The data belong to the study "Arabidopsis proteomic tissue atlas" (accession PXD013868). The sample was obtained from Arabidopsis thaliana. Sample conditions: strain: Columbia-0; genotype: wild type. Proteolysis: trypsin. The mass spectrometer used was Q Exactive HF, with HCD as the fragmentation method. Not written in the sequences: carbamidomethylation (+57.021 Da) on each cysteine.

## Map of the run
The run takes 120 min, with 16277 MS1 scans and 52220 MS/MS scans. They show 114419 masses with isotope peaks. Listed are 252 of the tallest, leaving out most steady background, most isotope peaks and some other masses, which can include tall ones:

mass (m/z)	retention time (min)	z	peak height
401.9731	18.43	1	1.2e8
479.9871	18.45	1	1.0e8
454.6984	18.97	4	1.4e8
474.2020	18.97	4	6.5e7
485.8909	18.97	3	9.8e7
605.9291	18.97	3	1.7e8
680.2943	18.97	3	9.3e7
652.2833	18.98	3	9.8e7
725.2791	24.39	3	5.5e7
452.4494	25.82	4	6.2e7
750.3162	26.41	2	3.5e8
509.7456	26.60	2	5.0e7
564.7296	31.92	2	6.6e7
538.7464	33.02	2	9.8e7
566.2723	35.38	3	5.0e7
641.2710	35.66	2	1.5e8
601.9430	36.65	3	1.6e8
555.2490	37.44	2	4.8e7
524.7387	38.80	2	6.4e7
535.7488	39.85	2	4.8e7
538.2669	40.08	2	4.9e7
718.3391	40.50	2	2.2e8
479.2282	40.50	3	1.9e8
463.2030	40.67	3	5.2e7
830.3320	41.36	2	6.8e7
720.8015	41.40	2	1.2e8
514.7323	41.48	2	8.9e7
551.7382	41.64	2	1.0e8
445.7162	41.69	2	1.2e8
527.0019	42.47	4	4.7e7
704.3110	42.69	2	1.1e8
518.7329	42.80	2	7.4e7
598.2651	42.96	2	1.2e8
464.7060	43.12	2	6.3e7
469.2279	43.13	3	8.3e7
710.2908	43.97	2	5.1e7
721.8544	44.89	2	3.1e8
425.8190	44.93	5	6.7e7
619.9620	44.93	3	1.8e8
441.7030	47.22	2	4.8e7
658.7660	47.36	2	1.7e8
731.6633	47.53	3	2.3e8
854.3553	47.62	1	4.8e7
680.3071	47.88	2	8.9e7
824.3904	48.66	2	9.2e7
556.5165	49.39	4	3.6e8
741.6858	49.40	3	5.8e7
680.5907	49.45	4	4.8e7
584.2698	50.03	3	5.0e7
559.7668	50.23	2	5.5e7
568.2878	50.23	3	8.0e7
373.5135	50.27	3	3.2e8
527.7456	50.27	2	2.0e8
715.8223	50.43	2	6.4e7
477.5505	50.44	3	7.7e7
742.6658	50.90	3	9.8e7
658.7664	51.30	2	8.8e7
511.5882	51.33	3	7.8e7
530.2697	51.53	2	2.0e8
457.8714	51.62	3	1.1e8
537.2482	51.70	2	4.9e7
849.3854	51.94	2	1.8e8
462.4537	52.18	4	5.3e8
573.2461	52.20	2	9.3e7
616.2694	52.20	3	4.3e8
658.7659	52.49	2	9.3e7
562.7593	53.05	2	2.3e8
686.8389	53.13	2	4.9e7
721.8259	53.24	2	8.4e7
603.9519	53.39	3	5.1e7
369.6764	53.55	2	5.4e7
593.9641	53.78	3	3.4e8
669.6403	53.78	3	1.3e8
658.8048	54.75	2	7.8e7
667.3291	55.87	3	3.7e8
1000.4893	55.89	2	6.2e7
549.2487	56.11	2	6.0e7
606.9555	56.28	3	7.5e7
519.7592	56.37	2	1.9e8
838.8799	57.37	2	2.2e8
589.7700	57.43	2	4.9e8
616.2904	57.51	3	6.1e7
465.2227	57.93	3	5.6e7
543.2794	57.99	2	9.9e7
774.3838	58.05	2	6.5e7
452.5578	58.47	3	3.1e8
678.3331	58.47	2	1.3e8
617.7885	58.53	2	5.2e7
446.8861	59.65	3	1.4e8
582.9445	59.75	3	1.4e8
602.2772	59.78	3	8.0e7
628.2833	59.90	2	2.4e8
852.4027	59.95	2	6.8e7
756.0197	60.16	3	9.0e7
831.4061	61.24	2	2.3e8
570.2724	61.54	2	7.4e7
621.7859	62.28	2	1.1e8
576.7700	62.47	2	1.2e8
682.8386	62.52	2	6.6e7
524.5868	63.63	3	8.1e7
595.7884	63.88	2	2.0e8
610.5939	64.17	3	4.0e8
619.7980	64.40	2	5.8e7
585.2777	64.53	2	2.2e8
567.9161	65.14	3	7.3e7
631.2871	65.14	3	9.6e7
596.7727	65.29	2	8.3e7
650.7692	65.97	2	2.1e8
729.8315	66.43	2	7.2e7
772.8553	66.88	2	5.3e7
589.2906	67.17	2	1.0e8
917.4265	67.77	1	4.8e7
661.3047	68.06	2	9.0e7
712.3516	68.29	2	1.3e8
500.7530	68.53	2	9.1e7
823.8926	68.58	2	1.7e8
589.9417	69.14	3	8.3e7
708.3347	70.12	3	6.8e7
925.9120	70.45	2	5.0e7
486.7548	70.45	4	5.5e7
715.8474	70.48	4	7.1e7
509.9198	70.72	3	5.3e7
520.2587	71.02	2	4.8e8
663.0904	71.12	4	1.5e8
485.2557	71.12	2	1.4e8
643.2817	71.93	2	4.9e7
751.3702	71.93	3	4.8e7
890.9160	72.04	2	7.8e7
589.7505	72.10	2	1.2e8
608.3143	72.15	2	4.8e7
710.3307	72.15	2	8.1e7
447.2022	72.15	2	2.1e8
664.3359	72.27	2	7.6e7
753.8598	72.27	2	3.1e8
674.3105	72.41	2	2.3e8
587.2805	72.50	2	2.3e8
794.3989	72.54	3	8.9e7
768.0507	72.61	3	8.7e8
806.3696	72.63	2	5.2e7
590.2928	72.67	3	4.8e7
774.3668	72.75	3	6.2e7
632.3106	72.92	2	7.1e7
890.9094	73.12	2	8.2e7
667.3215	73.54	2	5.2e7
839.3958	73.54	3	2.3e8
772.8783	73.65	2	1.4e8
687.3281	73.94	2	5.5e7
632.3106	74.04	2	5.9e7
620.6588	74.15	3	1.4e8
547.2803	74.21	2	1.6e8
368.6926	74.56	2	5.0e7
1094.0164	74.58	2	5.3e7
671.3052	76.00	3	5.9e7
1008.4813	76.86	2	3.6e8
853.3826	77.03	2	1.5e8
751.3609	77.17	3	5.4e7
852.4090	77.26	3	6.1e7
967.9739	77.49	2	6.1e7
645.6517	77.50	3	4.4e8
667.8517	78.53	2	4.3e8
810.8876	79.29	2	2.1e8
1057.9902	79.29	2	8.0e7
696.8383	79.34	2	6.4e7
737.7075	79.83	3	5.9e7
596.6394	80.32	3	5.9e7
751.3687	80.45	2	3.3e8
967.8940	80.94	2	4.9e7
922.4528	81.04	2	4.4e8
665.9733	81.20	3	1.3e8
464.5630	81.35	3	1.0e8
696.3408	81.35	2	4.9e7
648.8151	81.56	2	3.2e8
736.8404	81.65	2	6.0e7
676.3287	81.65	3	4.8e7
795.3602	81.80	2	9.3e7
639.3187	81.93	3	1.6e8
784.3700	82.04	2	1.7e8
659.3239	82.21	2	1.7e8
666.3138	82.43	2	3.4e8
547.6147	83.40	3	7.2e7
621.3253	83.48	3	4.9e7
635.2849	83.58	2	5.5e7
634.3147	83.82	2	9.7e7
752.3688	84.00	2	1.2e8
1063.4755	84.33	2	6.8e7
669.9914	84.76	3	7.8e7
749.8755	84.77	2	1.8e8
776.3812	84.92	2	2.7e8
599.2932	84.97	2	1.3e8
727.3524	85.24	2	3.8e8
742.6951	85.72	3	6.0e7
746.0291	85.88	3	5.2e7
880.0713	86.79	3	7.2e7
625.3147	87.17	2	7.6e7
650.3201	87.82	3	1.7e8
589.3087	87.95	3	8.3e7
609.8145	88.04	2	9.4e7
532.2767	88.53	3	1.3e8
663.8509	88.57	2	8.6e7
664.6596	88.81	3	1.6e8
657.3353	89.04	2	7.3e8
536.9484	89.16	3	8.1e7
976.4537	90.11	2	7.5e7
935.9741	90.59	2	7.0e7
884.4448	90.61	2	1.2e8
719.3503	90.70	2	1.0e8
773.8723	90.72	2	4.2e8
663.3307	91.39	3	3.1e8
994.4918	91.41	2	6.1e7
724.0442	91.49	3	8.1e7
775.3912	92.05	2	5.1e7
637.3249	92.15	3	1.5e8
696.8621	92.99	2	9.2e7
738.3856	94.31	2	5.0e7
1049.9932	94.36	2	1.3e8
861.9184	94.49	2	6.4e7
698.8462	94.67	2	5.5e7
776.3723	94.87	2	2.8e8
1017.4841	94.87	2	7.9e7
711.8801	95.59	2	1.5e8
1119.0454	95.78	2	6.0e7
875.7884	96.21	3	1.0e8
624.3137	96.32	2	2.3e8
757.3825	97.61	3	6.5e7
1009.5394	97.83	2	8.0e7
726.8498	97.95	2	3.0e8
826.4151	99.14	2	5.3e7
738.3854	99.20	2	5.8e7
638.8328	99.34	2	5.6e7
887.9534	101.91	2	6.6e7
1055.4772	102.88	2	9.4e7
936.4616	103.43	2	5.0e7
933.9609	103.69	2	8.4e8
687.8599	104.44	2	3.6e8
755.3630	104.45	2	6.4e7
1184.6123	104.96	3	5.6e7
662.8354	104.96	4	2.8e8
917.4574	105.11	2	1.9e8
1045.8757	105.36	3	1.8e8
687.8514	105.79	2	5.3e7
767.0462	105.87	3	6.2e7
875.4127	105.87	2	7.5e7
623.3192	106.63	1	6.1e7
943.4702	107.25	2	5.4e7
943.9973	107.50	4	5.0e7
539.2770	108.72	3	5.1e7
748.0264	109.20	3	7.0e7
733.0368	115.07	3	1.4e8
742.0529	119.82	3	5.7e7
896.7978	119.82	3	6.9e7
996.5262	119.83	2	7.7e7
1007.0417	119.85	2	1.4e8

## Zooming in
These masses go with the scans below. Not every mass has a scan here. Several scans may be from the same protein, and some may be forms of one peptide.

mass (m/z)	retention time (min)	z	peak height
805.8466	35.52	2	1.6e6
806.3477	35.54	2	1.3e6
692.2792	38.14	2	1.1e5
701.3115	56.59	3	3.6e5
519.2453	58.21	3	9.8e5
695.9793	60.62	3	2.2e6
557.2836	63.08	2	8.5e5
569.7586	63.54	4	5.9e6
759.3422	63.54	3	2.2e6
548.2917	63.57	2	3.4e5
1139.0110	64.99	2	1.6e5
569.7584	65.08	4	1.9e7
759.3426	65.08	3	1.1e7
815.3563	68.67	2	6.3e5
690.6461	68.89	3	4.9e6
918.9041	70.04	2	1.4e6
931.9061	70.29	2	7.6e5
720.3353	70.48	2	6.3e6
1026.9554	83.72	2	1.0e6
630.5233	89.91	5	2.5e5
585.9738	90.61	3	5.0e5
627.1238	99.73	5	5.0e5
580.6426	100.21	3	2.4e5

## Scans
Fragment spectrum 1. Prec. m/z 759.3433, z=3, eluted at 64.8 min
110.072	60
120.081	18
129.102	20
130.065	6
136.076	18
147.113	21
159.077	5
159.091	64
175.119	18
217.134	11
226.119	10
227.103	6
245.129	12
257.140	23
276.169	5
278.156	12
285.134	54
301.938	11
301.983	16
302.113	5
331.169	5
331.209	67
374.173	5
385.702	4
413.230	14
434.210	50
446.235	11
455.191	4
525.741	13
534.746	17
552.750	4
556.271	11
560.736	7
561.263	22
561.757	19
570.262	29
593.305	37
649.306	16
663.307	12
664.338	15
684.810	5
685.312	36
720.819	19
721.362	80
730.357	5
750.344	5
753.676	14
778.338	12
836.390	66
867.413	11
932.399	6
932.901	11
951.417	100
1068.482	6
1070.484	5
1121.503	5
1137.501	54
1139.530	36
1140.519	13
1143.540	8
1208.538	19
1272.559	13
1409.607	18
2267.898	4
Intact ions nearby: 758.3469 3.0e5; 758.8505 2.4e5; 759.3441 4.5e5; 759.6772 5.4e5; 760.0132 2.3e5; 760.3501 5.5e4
Top hit: HFKPQGGN[+0.9840]GGSAWDDGAFDGVR
Chance of being right: 0.90
Other possibilities: none
Protein: Myrosinase-binding protein 2 (MBP2, Q9M5W9) (or a close relative)
Assignments:
110.072,Imm-H
120.081,Imm-F
159.077,int. SA
159.091,Imm-W
175.119,y1
226.119,int. PQ
257.140,a2
276.169,int. FK
285.134,b2
302.113,int. WD
331.209,y3
413.230,b3
434.210,b8 2+
446.235,y4
455.191,int. PQGGN[+0.9840]
525.741,b11-H2O 2+
534.746,b11 2+
560.736,y10-NH3 2+
561.263,b12-H2O 2+
561.757,b12-NH3 2+
570.262,b12 2+
593.305,y5
663.307,b13 2+
664.338,y6
720.819,b14 2+
721.362,y7
753.676,p-NH3 3+
778.338,b15 2+
836.390,y8
867.413,b8
932.399,y19 2+
932.901,y19 2+ isotope
951.417,y9
1068.482,b11
1121.503,b12-H2O
1137.501,y10
1139.530,b12
1208.538,y11
1409.607,y14

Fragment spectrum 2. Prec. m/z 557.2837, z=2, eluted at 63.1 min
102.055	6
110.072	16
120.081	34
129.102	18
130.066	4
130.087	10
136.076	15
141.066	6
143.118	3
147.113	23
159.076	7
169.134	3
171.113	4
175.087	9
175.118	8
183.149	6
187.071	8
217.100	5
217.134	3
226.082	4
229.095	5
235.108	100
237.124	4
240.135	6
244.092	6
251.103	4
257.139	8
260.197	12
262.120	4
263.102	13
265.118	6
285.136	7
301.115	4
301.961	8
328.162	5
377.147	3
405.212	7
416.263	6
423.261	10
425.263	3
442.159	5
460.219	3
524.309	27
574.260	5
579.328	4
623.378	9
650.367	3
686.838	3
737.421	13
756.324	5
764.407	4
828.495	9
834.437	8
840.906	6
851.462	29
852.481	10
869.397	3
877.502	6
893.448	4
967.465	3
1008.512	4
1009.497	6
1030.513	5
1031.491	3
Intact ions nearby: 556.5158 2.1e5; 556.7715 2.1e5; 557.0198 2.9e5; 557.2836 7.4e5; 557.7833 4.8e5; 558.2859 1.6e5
Top hit: DFNNVTYIK
Chance of being right: 0.99
Other possibilities: none
Protein: Myrosinase-binding protein 2 (MBP2, Q9M5W9) (or a close relative)
Assignments:
120.081,Imm-F
129.102,y1-H2O
130.087,y1-NH3
136.076,Imm-Y
147.113,y1
229.095,int. NN
235.108,a2
237.124,int. TY-CO
260.197,y2
262.120,int. FN
263.102,b2
265.118,int. TY
328.162,int. NNV
377.147,b3
423.261,y3
524.309,y4
623.378,y5
737.421,y6
834.437,y7-NH3
851.462,y7

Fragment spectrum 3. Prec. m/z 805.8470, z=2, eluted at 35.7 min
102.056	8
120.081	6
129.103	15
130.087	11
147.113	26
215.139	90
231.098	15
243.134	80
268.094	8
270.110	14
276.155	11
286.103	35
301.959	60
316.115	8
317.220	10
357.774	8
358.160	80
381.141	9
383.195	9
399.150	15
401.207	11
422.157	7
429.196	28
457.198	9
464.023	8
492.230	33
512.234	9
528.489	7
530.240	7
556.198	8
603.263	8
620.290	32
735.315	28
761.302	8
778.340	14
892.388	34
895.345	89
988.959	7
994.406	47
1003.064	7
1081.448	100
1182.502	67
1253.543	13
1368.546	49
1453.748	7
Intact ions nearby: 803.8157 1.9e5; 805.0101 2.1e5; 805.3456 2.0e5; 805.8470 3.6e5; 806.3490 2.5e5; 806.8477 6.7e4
Top hit: IEDATSVCDQSEEK
Chance of being right: 0.99
Other possibilities: none
Protein: Protein CPR-5 (CPR5, Q9LV85)
Assignments:
102.056,Imm-E
129.103,y1-H2O
130.087,y1-NH3
147.113,y1
215.139,a2
243.134,b2
276.155,y2
316.115,int. EDA
358.160,b3
429.196,b4
492.230,y4
512.234,b5-H2O
530.240,b5
603.263,y5-NH3
620.290,y5
735.315,y6
895.345,y7
994.406,y8
1081.448,y9
1182.502,y10
1253.543,y11
1368.546,y12

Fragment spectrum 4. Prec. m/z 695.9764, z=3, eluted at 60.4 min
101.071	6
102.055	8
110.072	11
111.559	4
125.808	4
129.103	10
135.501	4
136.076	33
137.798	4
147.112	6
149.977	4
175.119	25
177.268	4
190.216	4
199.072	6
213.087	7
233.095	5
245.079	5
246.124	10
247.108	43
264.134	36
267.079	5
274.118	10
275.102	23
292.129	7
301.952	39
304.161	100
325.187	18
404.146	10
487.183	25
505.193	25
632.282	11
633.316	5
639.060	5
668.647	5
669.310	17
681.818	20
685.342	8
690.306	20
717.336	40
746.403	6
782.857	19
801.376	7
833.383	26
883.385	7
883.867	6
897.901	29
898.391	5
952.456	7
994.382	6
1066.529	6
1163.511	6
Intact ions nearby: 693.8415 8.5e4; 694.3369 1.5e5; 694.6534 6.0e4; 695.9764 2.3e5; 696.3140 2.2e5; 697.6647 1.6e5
Top hit: QYETMAVLRPDM[+15.9949]SEDER
Chance of being right: 0.99
Other possibilities: none
Protein: Small ribosomal subunit protein bS6c (RPS6, Q8VY91)
Assignments:
101.071,a1
102.055,Imm-E
136.076,Imm-Y
175.119,y1
213.087,int. PD
233.095,int. TM
264.134,a2
274.118,b2-H2O
275.102,b2-NH3
292.129,b2
304.161,y2
404.146,b3-NH3
505.193,b4-NH3
632.282,y10 2+
681.818,y11 2+
685.342,y12-CH4SO 2+
690.306,p-NH3 3+
717.336,y12 2+
782.857,y13 2+
801.376,y14-CH4SO 2+
833.383,y14 2+
897.901,y15 2+
994.382,y8

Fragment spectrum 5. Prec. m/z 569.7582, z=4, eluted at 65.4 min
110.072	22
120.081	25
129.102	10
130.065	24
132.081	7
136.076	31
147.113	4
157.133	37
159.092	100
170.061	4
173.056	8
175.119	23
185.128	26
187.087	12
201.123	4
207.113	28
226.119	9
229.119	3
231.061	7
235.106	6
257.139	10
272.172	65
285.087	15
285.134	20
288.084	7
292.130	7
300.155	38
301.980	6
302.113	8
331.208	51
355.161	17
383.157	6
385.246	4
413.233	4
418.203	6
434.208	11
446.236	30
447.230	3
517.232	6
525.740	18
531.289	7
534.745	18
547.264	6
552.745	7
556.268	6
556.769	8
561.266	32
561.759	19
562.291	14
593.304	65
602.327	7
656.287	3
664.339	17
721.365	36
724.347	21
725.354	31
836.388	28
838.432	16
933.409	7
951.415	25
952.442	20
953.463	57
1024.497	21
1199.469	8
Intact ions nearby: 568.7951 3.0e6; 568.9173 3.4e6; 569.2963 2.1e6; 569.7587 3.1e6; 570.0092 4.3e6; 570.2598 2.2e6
Same neutral mass as scan 1, in a different charge state. Shared peaks include scan 1's y1, y3, y4, y5, y6, y7, y8 and y9.
Top hit: HFKPQGGN[+0.9840]GGSAWDDGAFDGVR
Chance of being right: 0.95
Other possibilities: HFKPQ[+0.9840]GGNGGSAWDDGAFDGVR (confidence 0.05)
Protein: Myrosinase-binding protein 2 (MBP2, Q9M5W9) (or a close relative)
Assignments, taking the likeliest candidate:
110.072,Imm-H
120.081,Imm-F
159.092,Imm-W
173.056,int. GN[+0.9840]
175.119,y1
226.119,int. PQ
231.061,int. DD
257.139,a2
285.134,b2
288.084,int. DDG
302.113,int. WD
331.208,y3
413.233,b3
434.208,b8 2+
446.236,y4
525.740,b11-H2O 2+
534.745,b11 2+
593.304,y5
664.339,y6
721.365,y7
836.388,y8
933.409,y9-H2O
951.415,y9

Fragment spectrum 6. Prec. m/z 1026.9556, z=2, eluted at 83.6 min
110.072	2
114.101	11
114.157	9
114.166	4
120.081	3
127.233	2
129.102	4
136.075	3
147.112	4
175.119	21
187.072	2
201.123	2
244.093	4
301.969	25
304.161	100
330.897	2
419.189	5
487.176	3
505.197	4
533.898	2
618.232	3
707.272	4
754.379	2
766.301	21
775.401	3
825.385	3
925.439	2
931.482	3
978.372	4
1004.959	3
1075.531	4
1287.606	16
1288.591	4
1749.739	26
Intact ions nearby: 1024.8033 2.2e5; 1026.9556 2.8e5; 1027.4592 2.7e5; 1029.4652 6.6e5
Top hit: [-17.0265]-QYETMAVLRPDMSEDER
Chance of being right: 0.99
Other possibilities: none
Protein: Small ribosomal subunit protein bS6c (RPS6, Q8VY91)
Assignments:
136.075,Imm-Y
175.119,y1
304.161,y2
419.189,y3
487.176,b4-H2O
505.197,b4
618.232,b5-H2O
707.272,b6
766.301,y6
825.385,y14 2+
978.372,y8
1075.531,b9
1287.606,b11
1749.739,b15

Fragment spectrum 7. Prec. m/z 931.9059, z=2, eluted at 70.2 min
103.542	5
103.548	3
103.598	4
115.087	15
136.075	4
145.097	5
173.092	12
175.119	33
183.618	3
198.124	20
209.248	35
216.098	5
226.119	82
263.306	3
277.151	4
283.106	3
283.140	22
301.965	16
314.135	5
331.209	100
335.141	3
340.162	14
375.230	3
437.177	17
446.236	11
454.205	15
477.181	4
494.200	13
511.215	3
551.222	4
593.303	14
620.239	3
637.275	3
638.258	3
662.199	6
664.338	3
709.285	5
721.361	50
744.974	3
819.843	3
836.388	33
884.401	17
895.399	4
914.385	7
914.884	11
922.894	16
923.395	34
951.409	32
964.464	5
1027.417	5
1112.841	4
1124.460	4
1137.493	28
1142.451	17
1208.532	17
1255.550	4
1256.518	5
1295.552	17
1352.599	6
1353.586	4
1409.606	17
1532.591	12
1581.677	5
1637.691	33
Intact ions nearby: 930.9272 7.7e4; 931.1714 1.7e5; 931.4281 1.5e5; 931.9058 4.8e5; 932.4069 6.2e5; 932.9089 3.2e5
Relative to scan 5, this peptide measures about 413.21 Da lighter. Recurring here: that scan's y1, y3, y4, y5, y6, y7, y8 and y9.
Top hit: PQGGNGGSAWDDGAFDGVR
Chance of being right: 0.99
Other possibilities: none
Protein: Myrosinase-binding protein 2 (MBP2, Q9M5W9) (or a close relative)
Assignments:
175.119,y1
198.124,a2
216.098,int. GSA
226.119,b2
283.140,b3
331.209,y3
340.162,b4
437.177,b5-NH3
446.236,y4
454.205,b5
494.200,b6-NH3
551.222,b7-NH3
593.303,y5
637.275,b8-H2O
638.258,b8-NH3
664.338,y6
709.285,b9-NH3
721.361,y7
836.388,y8
922.894,p-H2O 2+
923.395,p-NH3 2+
951.409,y9
1027.417,b11
1137.493,y10
1142.451,b12
1208.532,y11
1295.552,y12
1409.606,y14
1532.591,b16
1637.691,y17

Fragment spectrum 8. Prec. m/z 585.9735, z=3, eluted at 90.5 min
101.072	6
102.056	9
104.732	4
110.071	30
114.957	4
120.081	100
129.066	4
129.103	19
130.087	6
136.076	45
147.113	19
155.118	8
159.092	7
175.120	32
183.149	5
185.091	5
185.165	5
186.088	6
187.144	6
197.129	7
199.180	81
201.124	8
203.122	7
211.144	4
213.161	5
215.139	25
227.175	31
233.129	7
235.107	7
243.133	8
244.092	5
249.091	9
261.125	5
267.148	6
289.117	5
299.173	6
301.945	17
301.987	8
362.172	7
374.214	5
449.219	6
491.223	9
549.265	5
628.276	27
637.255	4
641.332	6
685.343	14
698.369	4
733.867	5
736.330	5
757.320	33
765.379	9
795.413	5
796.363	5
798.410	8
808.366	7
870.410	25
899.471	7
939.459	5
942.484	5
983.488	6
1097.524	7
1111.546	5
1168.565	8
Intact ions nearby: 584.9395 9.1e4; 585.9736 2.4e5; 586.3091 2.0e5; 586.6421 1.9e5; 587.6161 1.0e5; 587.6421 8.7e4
Top hit: LIM[+15.9949]TLANLIEHSNDR
Chance of being right: 0.99
Other possibilities: none
Protein: Aminopeptidase (Q9LT83)
Assignments:
102.056,Imm-E
110.071,Imm-H
175.120,y1
199.180,a2
227.175,b2
299.173,int. LAN
362.172,int. IM[+15.9949]T
374.214,b3
491.223,y4
549.265,y9 2+
628.276,y5
641.332,y11 2+
757.320,y6
765.379,y13 2+
870.410,y7
983.488,y8
1097.524,y9
1168.565,y10

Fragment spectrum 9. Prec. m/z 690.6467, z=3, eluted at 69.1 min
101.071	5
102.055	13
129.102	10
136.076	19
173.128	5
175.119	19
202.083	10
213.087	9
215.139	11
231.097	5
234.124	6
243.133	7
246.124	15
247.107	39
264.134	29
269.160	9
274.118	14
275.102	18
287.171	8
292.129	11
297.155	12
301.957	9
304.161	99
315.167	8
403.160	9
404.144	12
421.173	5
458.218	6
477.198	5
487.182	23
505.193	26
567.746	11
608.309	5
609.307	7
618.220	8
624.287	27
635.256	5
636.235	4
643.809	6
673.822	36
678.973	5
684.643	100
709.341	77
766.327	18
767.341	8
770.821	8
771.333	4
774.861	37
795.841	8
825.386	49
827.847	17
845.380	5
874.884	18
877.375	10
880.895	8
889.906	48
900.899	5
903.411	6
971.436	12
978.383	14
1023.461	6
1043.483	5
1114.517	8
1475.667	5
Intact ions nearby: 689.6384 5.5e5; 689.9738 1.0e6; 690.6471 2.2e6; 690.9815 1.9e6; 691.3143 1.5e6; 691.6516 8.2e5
Relative to scan 4, this peptide measures about 15.99 Da lighter. The peaks in common include scan 4's b2, y1 and y2. Moved by the same mass, divided by the ion's charge: scan 4's y8 to 978.383, y10 2+ to 624.287, y11 2+ to 673.822, y12 2+ to 709.341, y13 2+ to 774.861.
Top hit: QYETMAVLRPDMSEDER
Chance of being right: 0.99
Other possibilities: none
Protein: Small ribosomal subunit protein bS6c (RPS6, Q8VY91)
Assignments:
101.071,a1
102.055,Imm-E
136.076,Imm-Y
175.119,y1
213.087,int. PD
231.097,int. ET
264.134,a2
274.118,b2-H2O
275.102,b2-NH3
292.129,b2
304.161,y2
403.160,b3-H2O
404.144,b3-NH3
421.173,b3
505.193,b4-NH3
567.746,y9 2+
624.287,y10 2+
636.235,b5-NH3
643.809,b11-H2O 2+
673.822,y11 2+
684.643,p-H2O 3+
709.341,y12 2+
774.861,y13 2+
825.386,y14 2+
874.884,b15-H2O 2+
880.895,y15-H2O 2+
889.906,y15 2+
971.436,y16 2+
978.383,y8

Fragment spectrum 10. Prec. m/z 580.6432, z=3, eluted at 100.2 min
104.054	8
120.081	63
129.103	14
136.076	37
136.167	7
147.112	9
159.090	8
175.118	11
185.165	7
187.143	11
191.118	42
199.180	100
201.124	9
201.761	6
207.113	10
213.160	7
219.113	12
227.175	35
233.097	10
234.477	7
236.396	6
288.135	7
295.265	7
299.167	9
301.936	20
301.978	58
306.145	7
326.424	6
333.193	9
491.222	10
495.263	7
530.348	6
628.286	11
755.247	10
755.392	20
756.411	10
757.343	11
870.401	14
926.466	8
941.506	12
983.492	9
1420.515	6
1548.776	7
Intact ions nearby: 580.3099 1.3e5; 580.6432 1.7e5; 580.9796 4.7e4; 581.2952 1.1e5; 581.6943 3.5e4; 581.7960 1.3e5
Relative to scan 8, the neutral mass is about 15.99 Da lighter. The peaks in common include that scan's b2, y1, y4, y5, y7 and y8.
Top hit: LIMTLANLIEHSNDR
Chance of being right: 0.90
Other possibilities: none
Protein: Aminopeptidase (Q9LT83)
Assignments:
104.054,Imm-M
175.118,y1
199.180,a2
227.175,b2
491.222,y4
628.286,y5
870.401,y7
983.492,y8
1548.776,b14-NH3

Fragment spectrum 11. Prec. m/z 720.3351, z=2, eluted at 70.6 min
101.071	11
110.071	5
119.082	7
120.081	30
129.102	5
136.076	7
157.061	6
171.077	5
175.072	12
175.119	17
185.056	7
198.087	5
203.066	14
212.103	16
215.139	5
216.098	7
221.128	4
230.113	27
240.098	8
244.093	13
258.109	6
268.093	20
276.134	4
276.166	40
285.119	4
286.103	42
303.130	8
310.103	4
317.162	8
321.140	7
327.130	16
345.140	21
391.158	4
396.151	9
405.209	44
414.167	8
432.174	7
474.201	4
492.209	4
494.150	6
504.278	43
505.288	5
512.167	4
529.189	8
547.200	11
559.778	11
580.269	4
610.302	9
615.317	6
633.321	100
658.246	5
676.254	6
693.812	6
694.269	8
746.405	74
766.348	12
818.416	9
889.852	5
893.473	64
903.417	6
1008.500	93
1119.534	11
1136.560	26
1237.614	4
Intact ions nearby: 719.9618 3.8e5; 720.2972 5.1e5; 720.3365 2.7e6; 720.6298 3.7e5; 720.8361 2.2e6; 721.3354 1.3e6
Top hit: DSTQDFIEVETR
Chance of being right: 0.99
Other possibilities: none
Protein: leucine--tRNA ligase (AT9943_LOCUS3502, A0A7G2E046)
Assignments:
101.071,Imm-Q
120.081,Imm-F
175.072,a2
175.119,y1
185.056,b2-H2O
203.066,b2
212.103,int. TQ-H2O
216.098,int. QD-CO
230.113,int. TQ
244.093,int. QD
276.166,y2
286.103,b3-H2O
327.130,int. TQD-H2O
345.140,int. TQD
391.158,int. QDF
405.209,y3
414.167,b4-H2O
432.174,b4
492.209,int. TQDF
504.278,y4
529.189,b5-H2O
547.200,b5
559.778,y9-H2O 2+
610.302,y10-H2O 2+
633.321,y5
676.254,b6-H2O
694.269,b6
746.405,y6
893.473,y7
1008.500,y8
1119.534,y9-NH3
1136.560,y9
1237.614,y10

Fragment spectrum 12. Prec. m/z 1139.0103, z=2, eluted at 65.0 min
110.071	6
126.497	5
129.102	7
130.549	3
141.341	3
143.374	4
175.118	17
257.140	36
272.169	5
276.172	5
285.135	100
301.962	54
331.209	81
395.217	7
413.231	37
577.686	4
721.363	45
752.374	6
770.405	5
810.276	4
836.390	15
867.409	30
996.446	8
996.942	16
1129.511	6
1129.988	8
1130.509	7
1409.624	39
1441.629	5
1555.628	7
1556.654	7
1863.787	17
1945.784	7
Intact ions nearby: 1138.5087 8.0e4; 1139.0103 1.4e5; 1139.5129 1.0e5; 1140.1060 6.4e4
Top hit: HFKPQGGN[+0.9840]GGSAWDDGAFDGVR picked at isotope +1
Chance of being right: 0.90
Other possibilities: none
Protein: Myrosinase-binding protein 2 (MBP2, Q9M5W9) (or a close relative)
Assignments:
110.071,Imm-H
175.118,y1
257.140,a2
276.172,int. FK
285.135,b2
331.209,y3
395.217,b3-H2O
413.231,b3
721.363,y7
752.374,b7
836.390,y8
867.409,b8
996.446,y20 2+
996.942,y20 2+ isotope
1129.511,p-H2O 2+
1129.988,p-NH3 2+
1409.624,y14
1863.787,y19
1945.784,b19

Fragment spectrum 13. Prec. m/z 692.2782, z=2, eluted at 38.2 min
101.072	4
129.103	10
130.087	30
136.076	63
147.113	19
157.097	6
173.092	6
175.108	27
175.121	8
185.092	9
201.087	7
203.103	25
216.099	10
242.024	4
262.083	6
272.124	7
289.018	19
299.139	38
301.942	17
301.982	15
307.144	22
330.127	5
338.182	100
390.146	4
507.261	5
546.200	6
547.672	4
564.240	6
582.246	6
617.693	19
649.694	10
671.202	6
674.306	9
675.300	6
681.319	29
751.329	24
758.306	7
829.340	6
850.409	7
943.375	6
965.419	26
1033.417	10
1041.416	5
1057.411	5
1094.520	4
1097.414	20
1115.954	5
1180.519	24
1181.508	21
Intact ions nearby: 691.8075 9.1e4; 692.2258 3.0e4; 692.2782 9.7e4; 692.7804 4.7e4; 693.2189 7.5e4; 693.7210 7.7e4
Top hit: YYNNAYM[+15.9949]DADK
Chance of being right: 0.85
Other possibilities: none
Protein: Phosphoinositide phosphatase SAC3 (SAC3, Q7XZU2) (or a close relative)
Assignments:
129.103,y1-H2O
130.087,y1-NH3
136.076,Imm-Y
147.113,y1
299.139,a2
758.306,y6
829.340,y7
943.375,y8
1057.411,y9
Probable second peptide in the scan: TTSQDVDESICK, 2+, precursor 691.81. Ions: b2 203.103, y2 307.144, y4 507.261, y6 751.329, y8 965.419, y10 1180.519

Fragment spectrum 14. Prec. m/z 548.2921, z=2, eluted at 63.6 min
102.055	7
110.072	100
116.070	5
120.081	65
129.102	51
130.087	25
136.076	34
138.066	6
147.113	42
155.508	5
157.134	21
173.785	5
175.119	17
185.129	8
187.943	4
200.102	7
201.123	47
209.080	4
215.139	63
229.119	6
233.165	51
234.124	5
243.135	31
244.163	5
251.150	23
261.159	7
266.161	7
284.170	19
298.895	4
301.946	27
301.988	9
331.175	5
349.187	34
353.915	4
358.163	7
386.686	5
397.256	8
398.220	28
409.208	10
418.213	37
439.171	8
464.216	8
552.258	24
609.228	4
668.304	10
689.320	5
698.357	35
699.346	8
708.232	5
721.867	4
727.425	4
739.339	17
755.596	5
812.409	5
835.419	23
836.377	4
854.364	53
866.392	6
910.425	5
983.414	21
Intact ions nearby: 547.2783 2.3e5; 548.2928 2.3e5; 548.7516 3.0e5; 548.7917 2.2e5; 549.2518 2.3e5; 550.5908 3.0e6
Top hit: FLHWDLHK
Chance of being right: 0.75
Other possibilities: none
Protein: Phosphoinositide phosphatase SAC3 (SAC3, Q7XZU2) (or a close relative), if the peptide is right
Assignments:
110.072,Imm-H
120.081,Imm-F
129.102,y1-H2O
130.087,y1-NH3
147.113,y1
201.123,int. DL-CO
229.119,int. DL
233.165,a2
251.150,int. LH
261.159,b2
266.161,y2-H2O
284.170,y2
397.256,y3
398.220,b3
409.208,y6-H2O 2+
418.213,y6 2+
439.171,int. HWD
552.258,int. LHWD
698.357,y5
812.409,b6
835.419,y6

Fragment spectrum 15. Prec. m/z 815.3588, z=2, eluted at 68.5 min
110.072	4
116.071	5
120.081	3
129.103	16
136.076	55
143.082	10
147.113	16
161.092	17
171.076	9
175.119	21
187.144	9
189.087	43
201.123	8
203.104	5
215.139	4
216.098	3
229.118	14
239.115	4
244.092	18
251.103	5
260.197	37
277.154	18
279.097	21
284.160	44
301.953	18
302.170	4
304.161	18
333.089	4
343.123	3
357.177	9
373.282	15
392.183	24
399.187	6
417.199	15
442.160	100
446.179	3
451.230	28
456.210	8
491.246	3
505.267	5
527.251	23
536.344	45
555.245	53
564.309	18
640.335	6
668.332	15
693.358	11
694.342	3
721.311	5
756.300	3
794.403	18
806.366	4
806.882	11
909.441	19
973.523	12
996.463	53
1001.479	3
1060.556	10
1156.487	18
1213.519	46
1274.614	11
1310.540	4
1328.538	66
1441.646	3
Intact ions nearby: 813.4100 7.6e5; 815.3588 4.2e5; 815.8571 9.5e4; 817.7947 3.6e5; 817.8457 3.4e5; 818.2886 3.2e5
Top hit: STIDGCSDTELFER
Chance of being right: 0.99
Other possibilities: none
Protein: Protein CPR-5 (CPR5, Q9LV85)
Assignments:
120.081,Imm-F
161.092,a2
171.076,b2-H2O
175.119,y1
187.144,int. TI-CO
189.087,b2
201.123,int. ID-CO
215.139,int. TI
229.118,int. ID
284.160,b3-H2O
302.170,b3
304.161,y2
333.089,int. DGC
399.187,b4-H2O
417.199,b4
451.230,y3
456.210,b5-H2O
491.246,int. TELF
564.309,y4
693.358,y5
721.311,y12 2+
794.403,y6
806.366,p-H2O 2+
909.441,y7
996.463,y8
1156.487,y9
1213.519,y10
1310.540,y11-H2O
1328.538,y11
1441.646,y12

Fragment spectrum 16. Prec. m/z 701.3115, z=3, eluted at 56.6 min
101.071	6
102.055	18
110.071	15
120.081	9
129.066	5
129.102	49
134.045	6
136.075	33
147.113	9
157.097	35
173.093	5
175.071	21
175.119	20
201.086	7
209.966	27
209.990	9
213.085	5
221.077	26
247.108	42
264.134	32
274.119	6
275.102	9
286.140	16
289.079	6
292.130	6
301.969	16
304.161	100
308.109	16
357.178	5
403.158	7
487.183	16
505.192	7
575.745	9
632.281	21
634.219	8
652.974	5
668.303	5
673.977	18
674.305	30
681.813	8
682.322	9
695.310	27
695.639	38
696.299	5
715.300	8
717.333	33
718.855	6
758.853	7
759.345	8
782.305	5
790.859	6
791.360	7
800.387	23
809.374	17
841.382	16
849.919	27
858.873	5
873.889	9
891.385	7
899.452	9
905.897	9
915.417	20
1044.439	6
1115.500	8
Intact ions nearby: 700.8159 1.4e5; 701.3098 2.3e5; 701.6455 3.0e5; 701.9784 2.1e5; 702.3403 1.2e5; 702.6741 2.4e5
Compared with scan 4, this peptide measures about 16.01 Da heavier. Shared peaks include scan 4's b2, y1, y2, y10 2+, y11 2+ and y12 2+. Moved by the same mass, divided by the ion's charge: that scan's y13 2+ to 790.859, y14 2+ to 841.382, y15 2+ to 905.897.
Top hit: QYETM[+15.9949]AVLRPDM[+15.9949]SEDER
Chance of being right: 0.99
Other possibilities: none
Protein: Small ribosomal subunit protein bS6c (RPS6, Q8VY91)
Assignments:
101.071,a1
102.055,Imm-E
136.075,Imm-Y
175.119,y1
213.085,int. PD
264.134,a2
274.119,b2-H2O
275.102,b2-NH3
292.130,b2
304.161,y2
403.158,b3-H2O
505.192,b4-NH3
575.745,y9 2+
632.281,y10 2+
681.813,y11 2+
695.310,p-H2O 3+
695.639,p-NH3 3+
717.333,y12 2+
758.853,y13-CH4SO 2+
782.305,y6
790.859,y13 2+
791.360,y13 2+ isotope
809.374,y14-CH4SO 2+
841.382,y14 2+
891.385,b15-NH3 2+
905.897,y15 2+
Probable second peptide in the scan: GVEAESIEEM[+15.9949]YK, 2+, precursor 700.82. Ions: y1 147.113, b2 157.097, b3 286.140, b4 357.178, y5 715.300, y7 915.417

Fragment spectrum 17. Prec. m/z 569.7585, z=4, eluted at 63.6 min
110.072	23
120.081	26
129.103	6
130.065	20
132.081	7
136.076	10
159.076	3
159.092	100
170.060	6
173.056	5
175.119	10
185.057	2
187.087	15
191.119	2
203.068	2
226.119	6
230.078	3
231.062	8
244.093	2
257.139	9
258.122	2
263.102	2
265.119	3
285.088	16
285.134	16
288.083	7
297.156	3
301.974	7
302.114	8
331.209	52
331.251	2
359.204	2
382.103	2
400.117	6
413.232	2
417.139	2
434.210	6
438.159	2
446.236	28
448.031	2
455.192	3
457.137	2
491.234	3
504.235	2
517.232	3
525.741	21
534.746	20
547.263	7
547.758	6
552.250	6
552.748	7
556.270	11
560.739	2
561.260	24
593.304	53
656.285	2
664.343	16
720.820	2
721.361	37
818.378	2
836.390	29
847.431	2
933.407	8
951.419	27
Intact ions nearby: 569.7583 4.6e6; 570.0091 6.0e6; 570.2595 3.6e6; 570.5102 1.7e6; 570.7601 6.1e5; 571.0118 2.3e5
Same precursor as scan 5, but 2 min earlier. Recurring here: scan 5's y1, y3, y4, y5, y6, y7, y8 and y9.
Top hit: HFKPQGGN[+0.9840]GGSAWDDGAFDGVR
Chance of being right: 0.85
Other possibilities: HFKPQ[+0.9840]GGNGGSAWDDGAFDGVR (confidence 0.05)
Protein: Myrosinase-binding protein 2 (MBP2, Q9M5W9) (or a close relative)
Assignments, taking the likeliest candidate:
110.072,Imm-H
120.081,Imm-F
159.076,int. SA
159.092,Imm-W
173.056,int. GN[+0.9840]
175.119,y1
203.068,int. DD-CO
226.119,int. PQ
230.078,int. GGN[+0.9840]
231.062,int. DD
244.093,int. DGA
257.139,a2
258.122,int. AW
263.102,int. FD
285.134,b2
288.083,int. DDG
297.156,y5 2+
302.114,int. WD
331.209,y3
413.232,b3
417.139,int. WDD
434.210,b8 2+
446.236,y4
455.192,int. PQGGN[+0.9840]
491.234,b10 2+
525.741,b11-H2O 2+
534.746,b11 2+
560.739,y10-NH3 2+
561.260,b12-H2O 2+
593.304,y5
664.343,y6
720.820,b14 2+
721.361,y7
818.378,y8-H2O
836.390,y8
933.407,y9-H2O
951.419,y9

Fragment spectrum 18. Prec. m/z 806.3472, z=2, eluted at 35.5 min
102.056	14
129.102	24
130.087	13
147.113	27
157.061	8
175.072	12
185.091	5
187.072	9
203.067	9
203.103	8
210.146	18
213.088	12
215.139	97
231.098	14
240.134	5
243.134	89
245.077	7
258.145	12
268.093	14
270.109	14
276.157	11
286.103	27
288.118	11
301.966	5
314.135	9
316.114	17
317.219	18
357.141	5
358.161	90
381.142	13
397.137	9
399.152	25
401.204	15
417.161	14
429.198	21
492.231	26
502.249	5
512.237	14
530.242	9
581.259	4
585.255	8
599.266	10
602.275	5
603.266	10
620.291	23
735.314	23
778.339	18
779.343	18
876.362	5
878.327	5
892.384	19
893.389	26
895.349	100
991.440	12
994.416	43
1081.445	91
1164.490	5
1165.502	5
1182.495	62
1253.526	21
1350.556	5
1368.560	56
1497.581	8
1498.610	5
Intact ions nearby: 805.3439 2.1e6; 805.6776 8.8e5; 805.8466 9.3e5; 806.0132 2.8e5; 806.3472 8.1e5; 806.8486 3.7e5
Top hit: IEDATSVCDQSEEK picked at isotope +1
Chance of being right: 0.99
Other possibilities: none
Protein: Protein CPR-5 (CPR5, Q9LV85)
Assignments:
102.056,Imm-E
129.102,y1-H2O
130.087,y1-NH3
147.113,y1
187.072,int. DA
215.139,a2
243.134,b2
245.077,int. ED
258.145,y2-H2O
270.109,int. DAT-H2O
276.157,y2
288.118,int. DAT
316.114,int. EDA
358.161,b3
401.204,a4
417.161,int. EDAT
429.198,b4
492.231,y4
502.249,a5
512.237,b5-H2O
530.242,b5
599.266,b6-H2O
602.275,y5-H2O
603.266,y5-NH3
620.291,y5
735.314,y6
878.327,y7-NH3
895.349,y7
994.416,y8
1081.445,y9
1164.490,y10-H2O
1165.502,y10-H2O isotope
1182.495,y10
1253.526,y11
1350.556,y12-H2O
1368.560,y12

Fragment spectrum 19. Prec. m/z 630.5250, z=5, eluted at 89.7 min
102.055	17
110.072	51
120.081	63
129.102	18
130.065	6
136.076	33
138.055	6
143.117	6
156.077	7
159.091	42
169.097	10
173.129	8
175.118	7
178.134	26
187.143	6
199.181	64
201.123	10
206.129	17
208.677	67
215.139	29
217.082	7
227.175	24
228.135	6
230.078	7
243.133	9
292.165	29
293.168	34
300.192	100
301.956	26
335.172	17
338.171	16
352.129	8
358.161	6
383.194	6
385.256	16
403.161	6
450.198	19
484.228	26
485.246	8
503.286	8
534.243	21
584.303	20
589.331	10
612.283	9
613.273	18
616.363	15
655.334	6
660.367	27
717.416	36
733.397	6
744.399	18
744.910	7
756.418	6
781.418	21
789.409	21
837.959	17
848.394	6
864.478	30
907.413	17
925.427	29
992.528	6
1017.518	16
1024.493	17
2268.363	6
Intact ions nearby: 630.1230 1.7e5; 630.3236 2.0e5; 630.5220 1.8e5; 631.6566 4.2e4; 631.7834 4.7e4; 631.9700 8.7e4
Top hit: LIENNAM[+15.9949]EQADNLLLAHSHFLAYHPLR picked at isotope +2
Chance of being right: 0.85
Other possibilities: none
Protein: Endoglucanase (AT9943_LOCUS2033, A0A7G2DYX9)
Assignments:
102.055,Imm-E
110.072,Imm-H
120.081,Imm-F
136.076,Imm-Y
175.118,y1
199.181,a2
227.175,b2
385.256,y3
485.246,int. SHFL
584.303,b5
655.334,b6
756.418,y6
781.418,y13 2+
837.959,y14 2+

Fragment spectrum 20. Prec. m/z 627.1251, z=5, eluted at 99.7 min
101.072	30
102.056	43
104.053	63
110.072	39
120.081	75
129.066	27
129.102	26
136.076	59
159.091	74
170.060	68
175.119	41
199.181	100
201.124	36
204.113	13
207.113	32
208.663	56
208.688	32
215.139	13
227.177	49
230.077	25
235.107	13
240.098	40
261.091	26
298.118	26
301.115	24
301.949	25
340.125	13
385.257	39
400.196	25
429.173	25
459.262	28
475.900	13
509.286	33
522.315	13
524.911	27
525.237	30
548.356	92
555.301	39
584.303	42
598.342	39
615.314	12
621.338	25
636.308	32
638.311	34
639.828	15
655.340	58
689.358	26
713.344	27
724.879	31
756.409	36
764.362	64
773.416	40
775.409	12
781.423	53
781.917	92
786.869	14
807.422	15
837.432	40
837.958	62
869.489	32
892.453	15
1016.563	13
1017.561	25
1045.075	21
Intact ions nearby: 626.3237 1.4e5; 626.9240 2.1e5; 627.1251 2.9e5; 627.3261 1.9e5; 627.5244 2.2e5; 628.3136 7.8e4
Top hit: LIENNAMEQADNLLLAHSHFLAYHPLR picked at isotope +1
Chance of being right: 0.95
Other possibilities: none
Protein: Endoglucanase (AT9943_LOCUS2033, A0A7G2DYX9)
Assignments:
101.072,Imm-Q
102.056,Imm-E
104.053,Imm-M
110.072,Imm-H
120.081,Imm-F
136.076,Imm-Y
175.119,y1
199.181,a2
227.177,b2
301.115,int. ADN
385.257,y3
429.173,int. ENNA
522.315,y4
584.303,b5
638.311,b6-NH3
655.340,b6
689.358,y11 2+
724.879,y12 2+
756.409,y6
781.423,y13 2+
837.958,y14 2+
869.489,y7
1016.563,y8
1017.561,y8 isotope

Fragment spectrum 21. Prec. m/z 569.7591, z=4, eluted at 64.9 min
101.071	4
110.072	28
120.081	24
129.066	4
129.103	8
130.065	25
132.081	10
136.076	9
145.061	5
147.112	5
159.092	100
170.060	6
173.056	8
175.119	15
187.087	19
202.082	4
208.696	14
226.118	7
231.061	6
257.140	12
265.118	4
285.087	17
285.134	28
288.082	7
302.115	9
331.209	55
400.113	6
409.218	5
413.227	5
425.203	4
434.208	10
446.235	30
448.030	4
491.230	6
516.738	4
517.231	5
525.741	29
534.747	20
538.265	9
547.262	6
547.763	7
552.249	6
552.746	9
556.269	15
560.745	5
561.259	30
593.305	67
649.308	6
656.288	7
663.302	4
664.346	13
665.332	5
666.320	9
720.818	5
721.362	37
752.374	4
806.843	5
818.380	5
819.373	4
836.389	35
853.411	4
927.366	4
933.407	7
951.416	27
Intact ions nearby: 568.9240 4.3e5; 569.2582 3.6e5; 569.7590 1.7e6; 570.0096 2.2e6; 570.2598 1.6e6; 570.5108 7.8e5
Same neutral mass as scan 1, at another charge and at about the same time. Shared peaks include scan 1's y1, y3, y4, y5, y6, y7, y8 and y9.
Top hit: HFKPQGGN[+0.9840]GGSAWDDGAFDGVR
Chance of being right: 0.90
Other possibilities: none
Protein: Myrosinase-binding protein 2 (MBP2, Q9M5W9) (or a close relative)
Assignments:
101.071,Imm-Q
110.072,Imm-H
120.081,Imm-F
129.066,int. GA
145.061,int. GS
159.092,Imm-W
173.056,int. GN[+0.9840]
175.119,y1
202.082,int. GGS
226.118,int. PQ
231.061,int. DD
257.140,a2
285.134,b2
288.082,int. DDG
302.115,int. WD
331.209,y3
413.227,b3
425.203,b8-H2O 2+
434.208,b8 2+
446.235,y4
491.230,b10 2+
525.741,b11-H2O 2+
534.747,b11 2+
561.259,b12-H2O 2+
593.305,y5
663.302,b13 2+
664.346,y6
720.818,b14 2+
721.362,y7
806.843,b16 2+
818.380,y8-H2O
836.389,y8
933.407,y9-H2O
951.416,y9

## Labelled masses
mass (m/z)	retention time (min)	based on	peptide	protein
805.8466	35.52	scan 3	IEDATSVCDQSEEK	CPR5
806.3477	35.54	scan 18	IEDATSVCDQSEEK picked at isotope +1	CPR5
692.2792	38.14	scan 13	YYNNAYM[+15.9949]DADK	SAC3 (or a close relative)
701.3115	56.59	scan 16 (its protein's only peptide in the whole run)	QYETM[+15.9949]AVLRPDM[+15.9949]SEDER	RPS6 (rests on one peptide)
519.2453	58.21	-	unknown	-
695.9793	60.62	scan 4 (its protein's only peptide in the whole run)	QYETMAVLRPDM[+15.9949]SEDER	RPS6 (rests on one peptide)
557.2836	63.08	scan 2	DFNNVTYIK	MBP2 (or a close relative)
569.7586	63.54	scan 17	HFKPQGGN[+0.9840]GGSAWDDGAFDGVR (site uncertain)	MBP2 (or a close relative)
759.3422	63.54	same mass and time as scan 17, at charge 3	HFKPQGGN[+0.9840]GGSAWDDGAFDGVR (site uncertain)	MBP2 (or a close relative)
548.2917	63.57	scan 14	FLHWDLHK (uncertain)	SAC3 (or a close relative), if the peptide is right
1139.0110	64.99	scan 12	HFKPQGGN[+0.9840]GGSAWDDGAFDGVR picked at isotope +1	MBP2 (or a close relative)
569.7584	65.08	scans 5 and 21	HFKPQGGN[+0.9840]GGSAWDDGAFDGVR (site uncertain)	MBP2 (or a close relative)
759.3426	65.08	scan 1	HFKPQGGN[+0.9840]GGSAWDDGAFDGVR	MBP2 (or a close relative)
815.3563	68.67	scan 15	STIDGCSDTELFER	CPR5
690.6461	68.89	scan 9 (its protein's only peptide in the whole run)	QYETMAVLRPDMSEDER	RPS6 (rests on one peptide)
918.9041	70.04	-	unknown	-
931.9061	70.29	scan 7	PQGGNGGSAWDDGAFDGVR	MBP2 (or a close relative)
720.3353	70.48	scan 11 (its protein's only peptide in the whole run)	DSTQDFIEVETR	leucine--tRNA ligase (A0A7G2E046) (rests on one peptide)
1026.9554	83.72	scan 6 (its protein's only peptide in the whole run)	[-17.0265]-QYETMAVLRPDMSEDER	RPS6 (rests on one peptide)
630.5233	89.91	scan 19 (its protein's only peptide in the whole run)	LIENNAM[+15.9949]EQADNLLLAHSHFLAYHPLR picked at isotope +2	Endoglucanase (A0A7G2DYX9) (rests on one peptide)
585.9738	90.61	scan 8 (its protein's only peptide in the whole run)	LIM[+15.9949]TLANLIEHSNDR	Aminopeptidase (Q9LT83) (rests on one peptide)
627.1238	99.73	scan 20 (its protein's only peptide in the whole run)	LIENNAMEQADNLLLAHSHFLAYHPLR picked at isotope +1	Endoglucanase (A0A7G2DYX9) (rests on one peptide)
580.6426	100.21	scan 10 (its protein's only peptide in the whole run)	LIMTLANLIEHSNDR	Aminopeptidase (Q9LT83) (rests on one peptide)

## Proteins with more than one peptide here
- Scans 1, 2, 5, 7, 12, 17 and 21: 3 peptides of Myrosinase-binding protein 2 (MBP2, Q9M5W9). These scans cover residues 32-40 and 158-179 of its 654 residues. Each could also come from a close relative.
- Scans 3, 15 and 18: 2 peptides of Protein CPR-5 (CPR5, Q9LV85). These scans cover residues 209-222 and 374-387 of its 564 residues.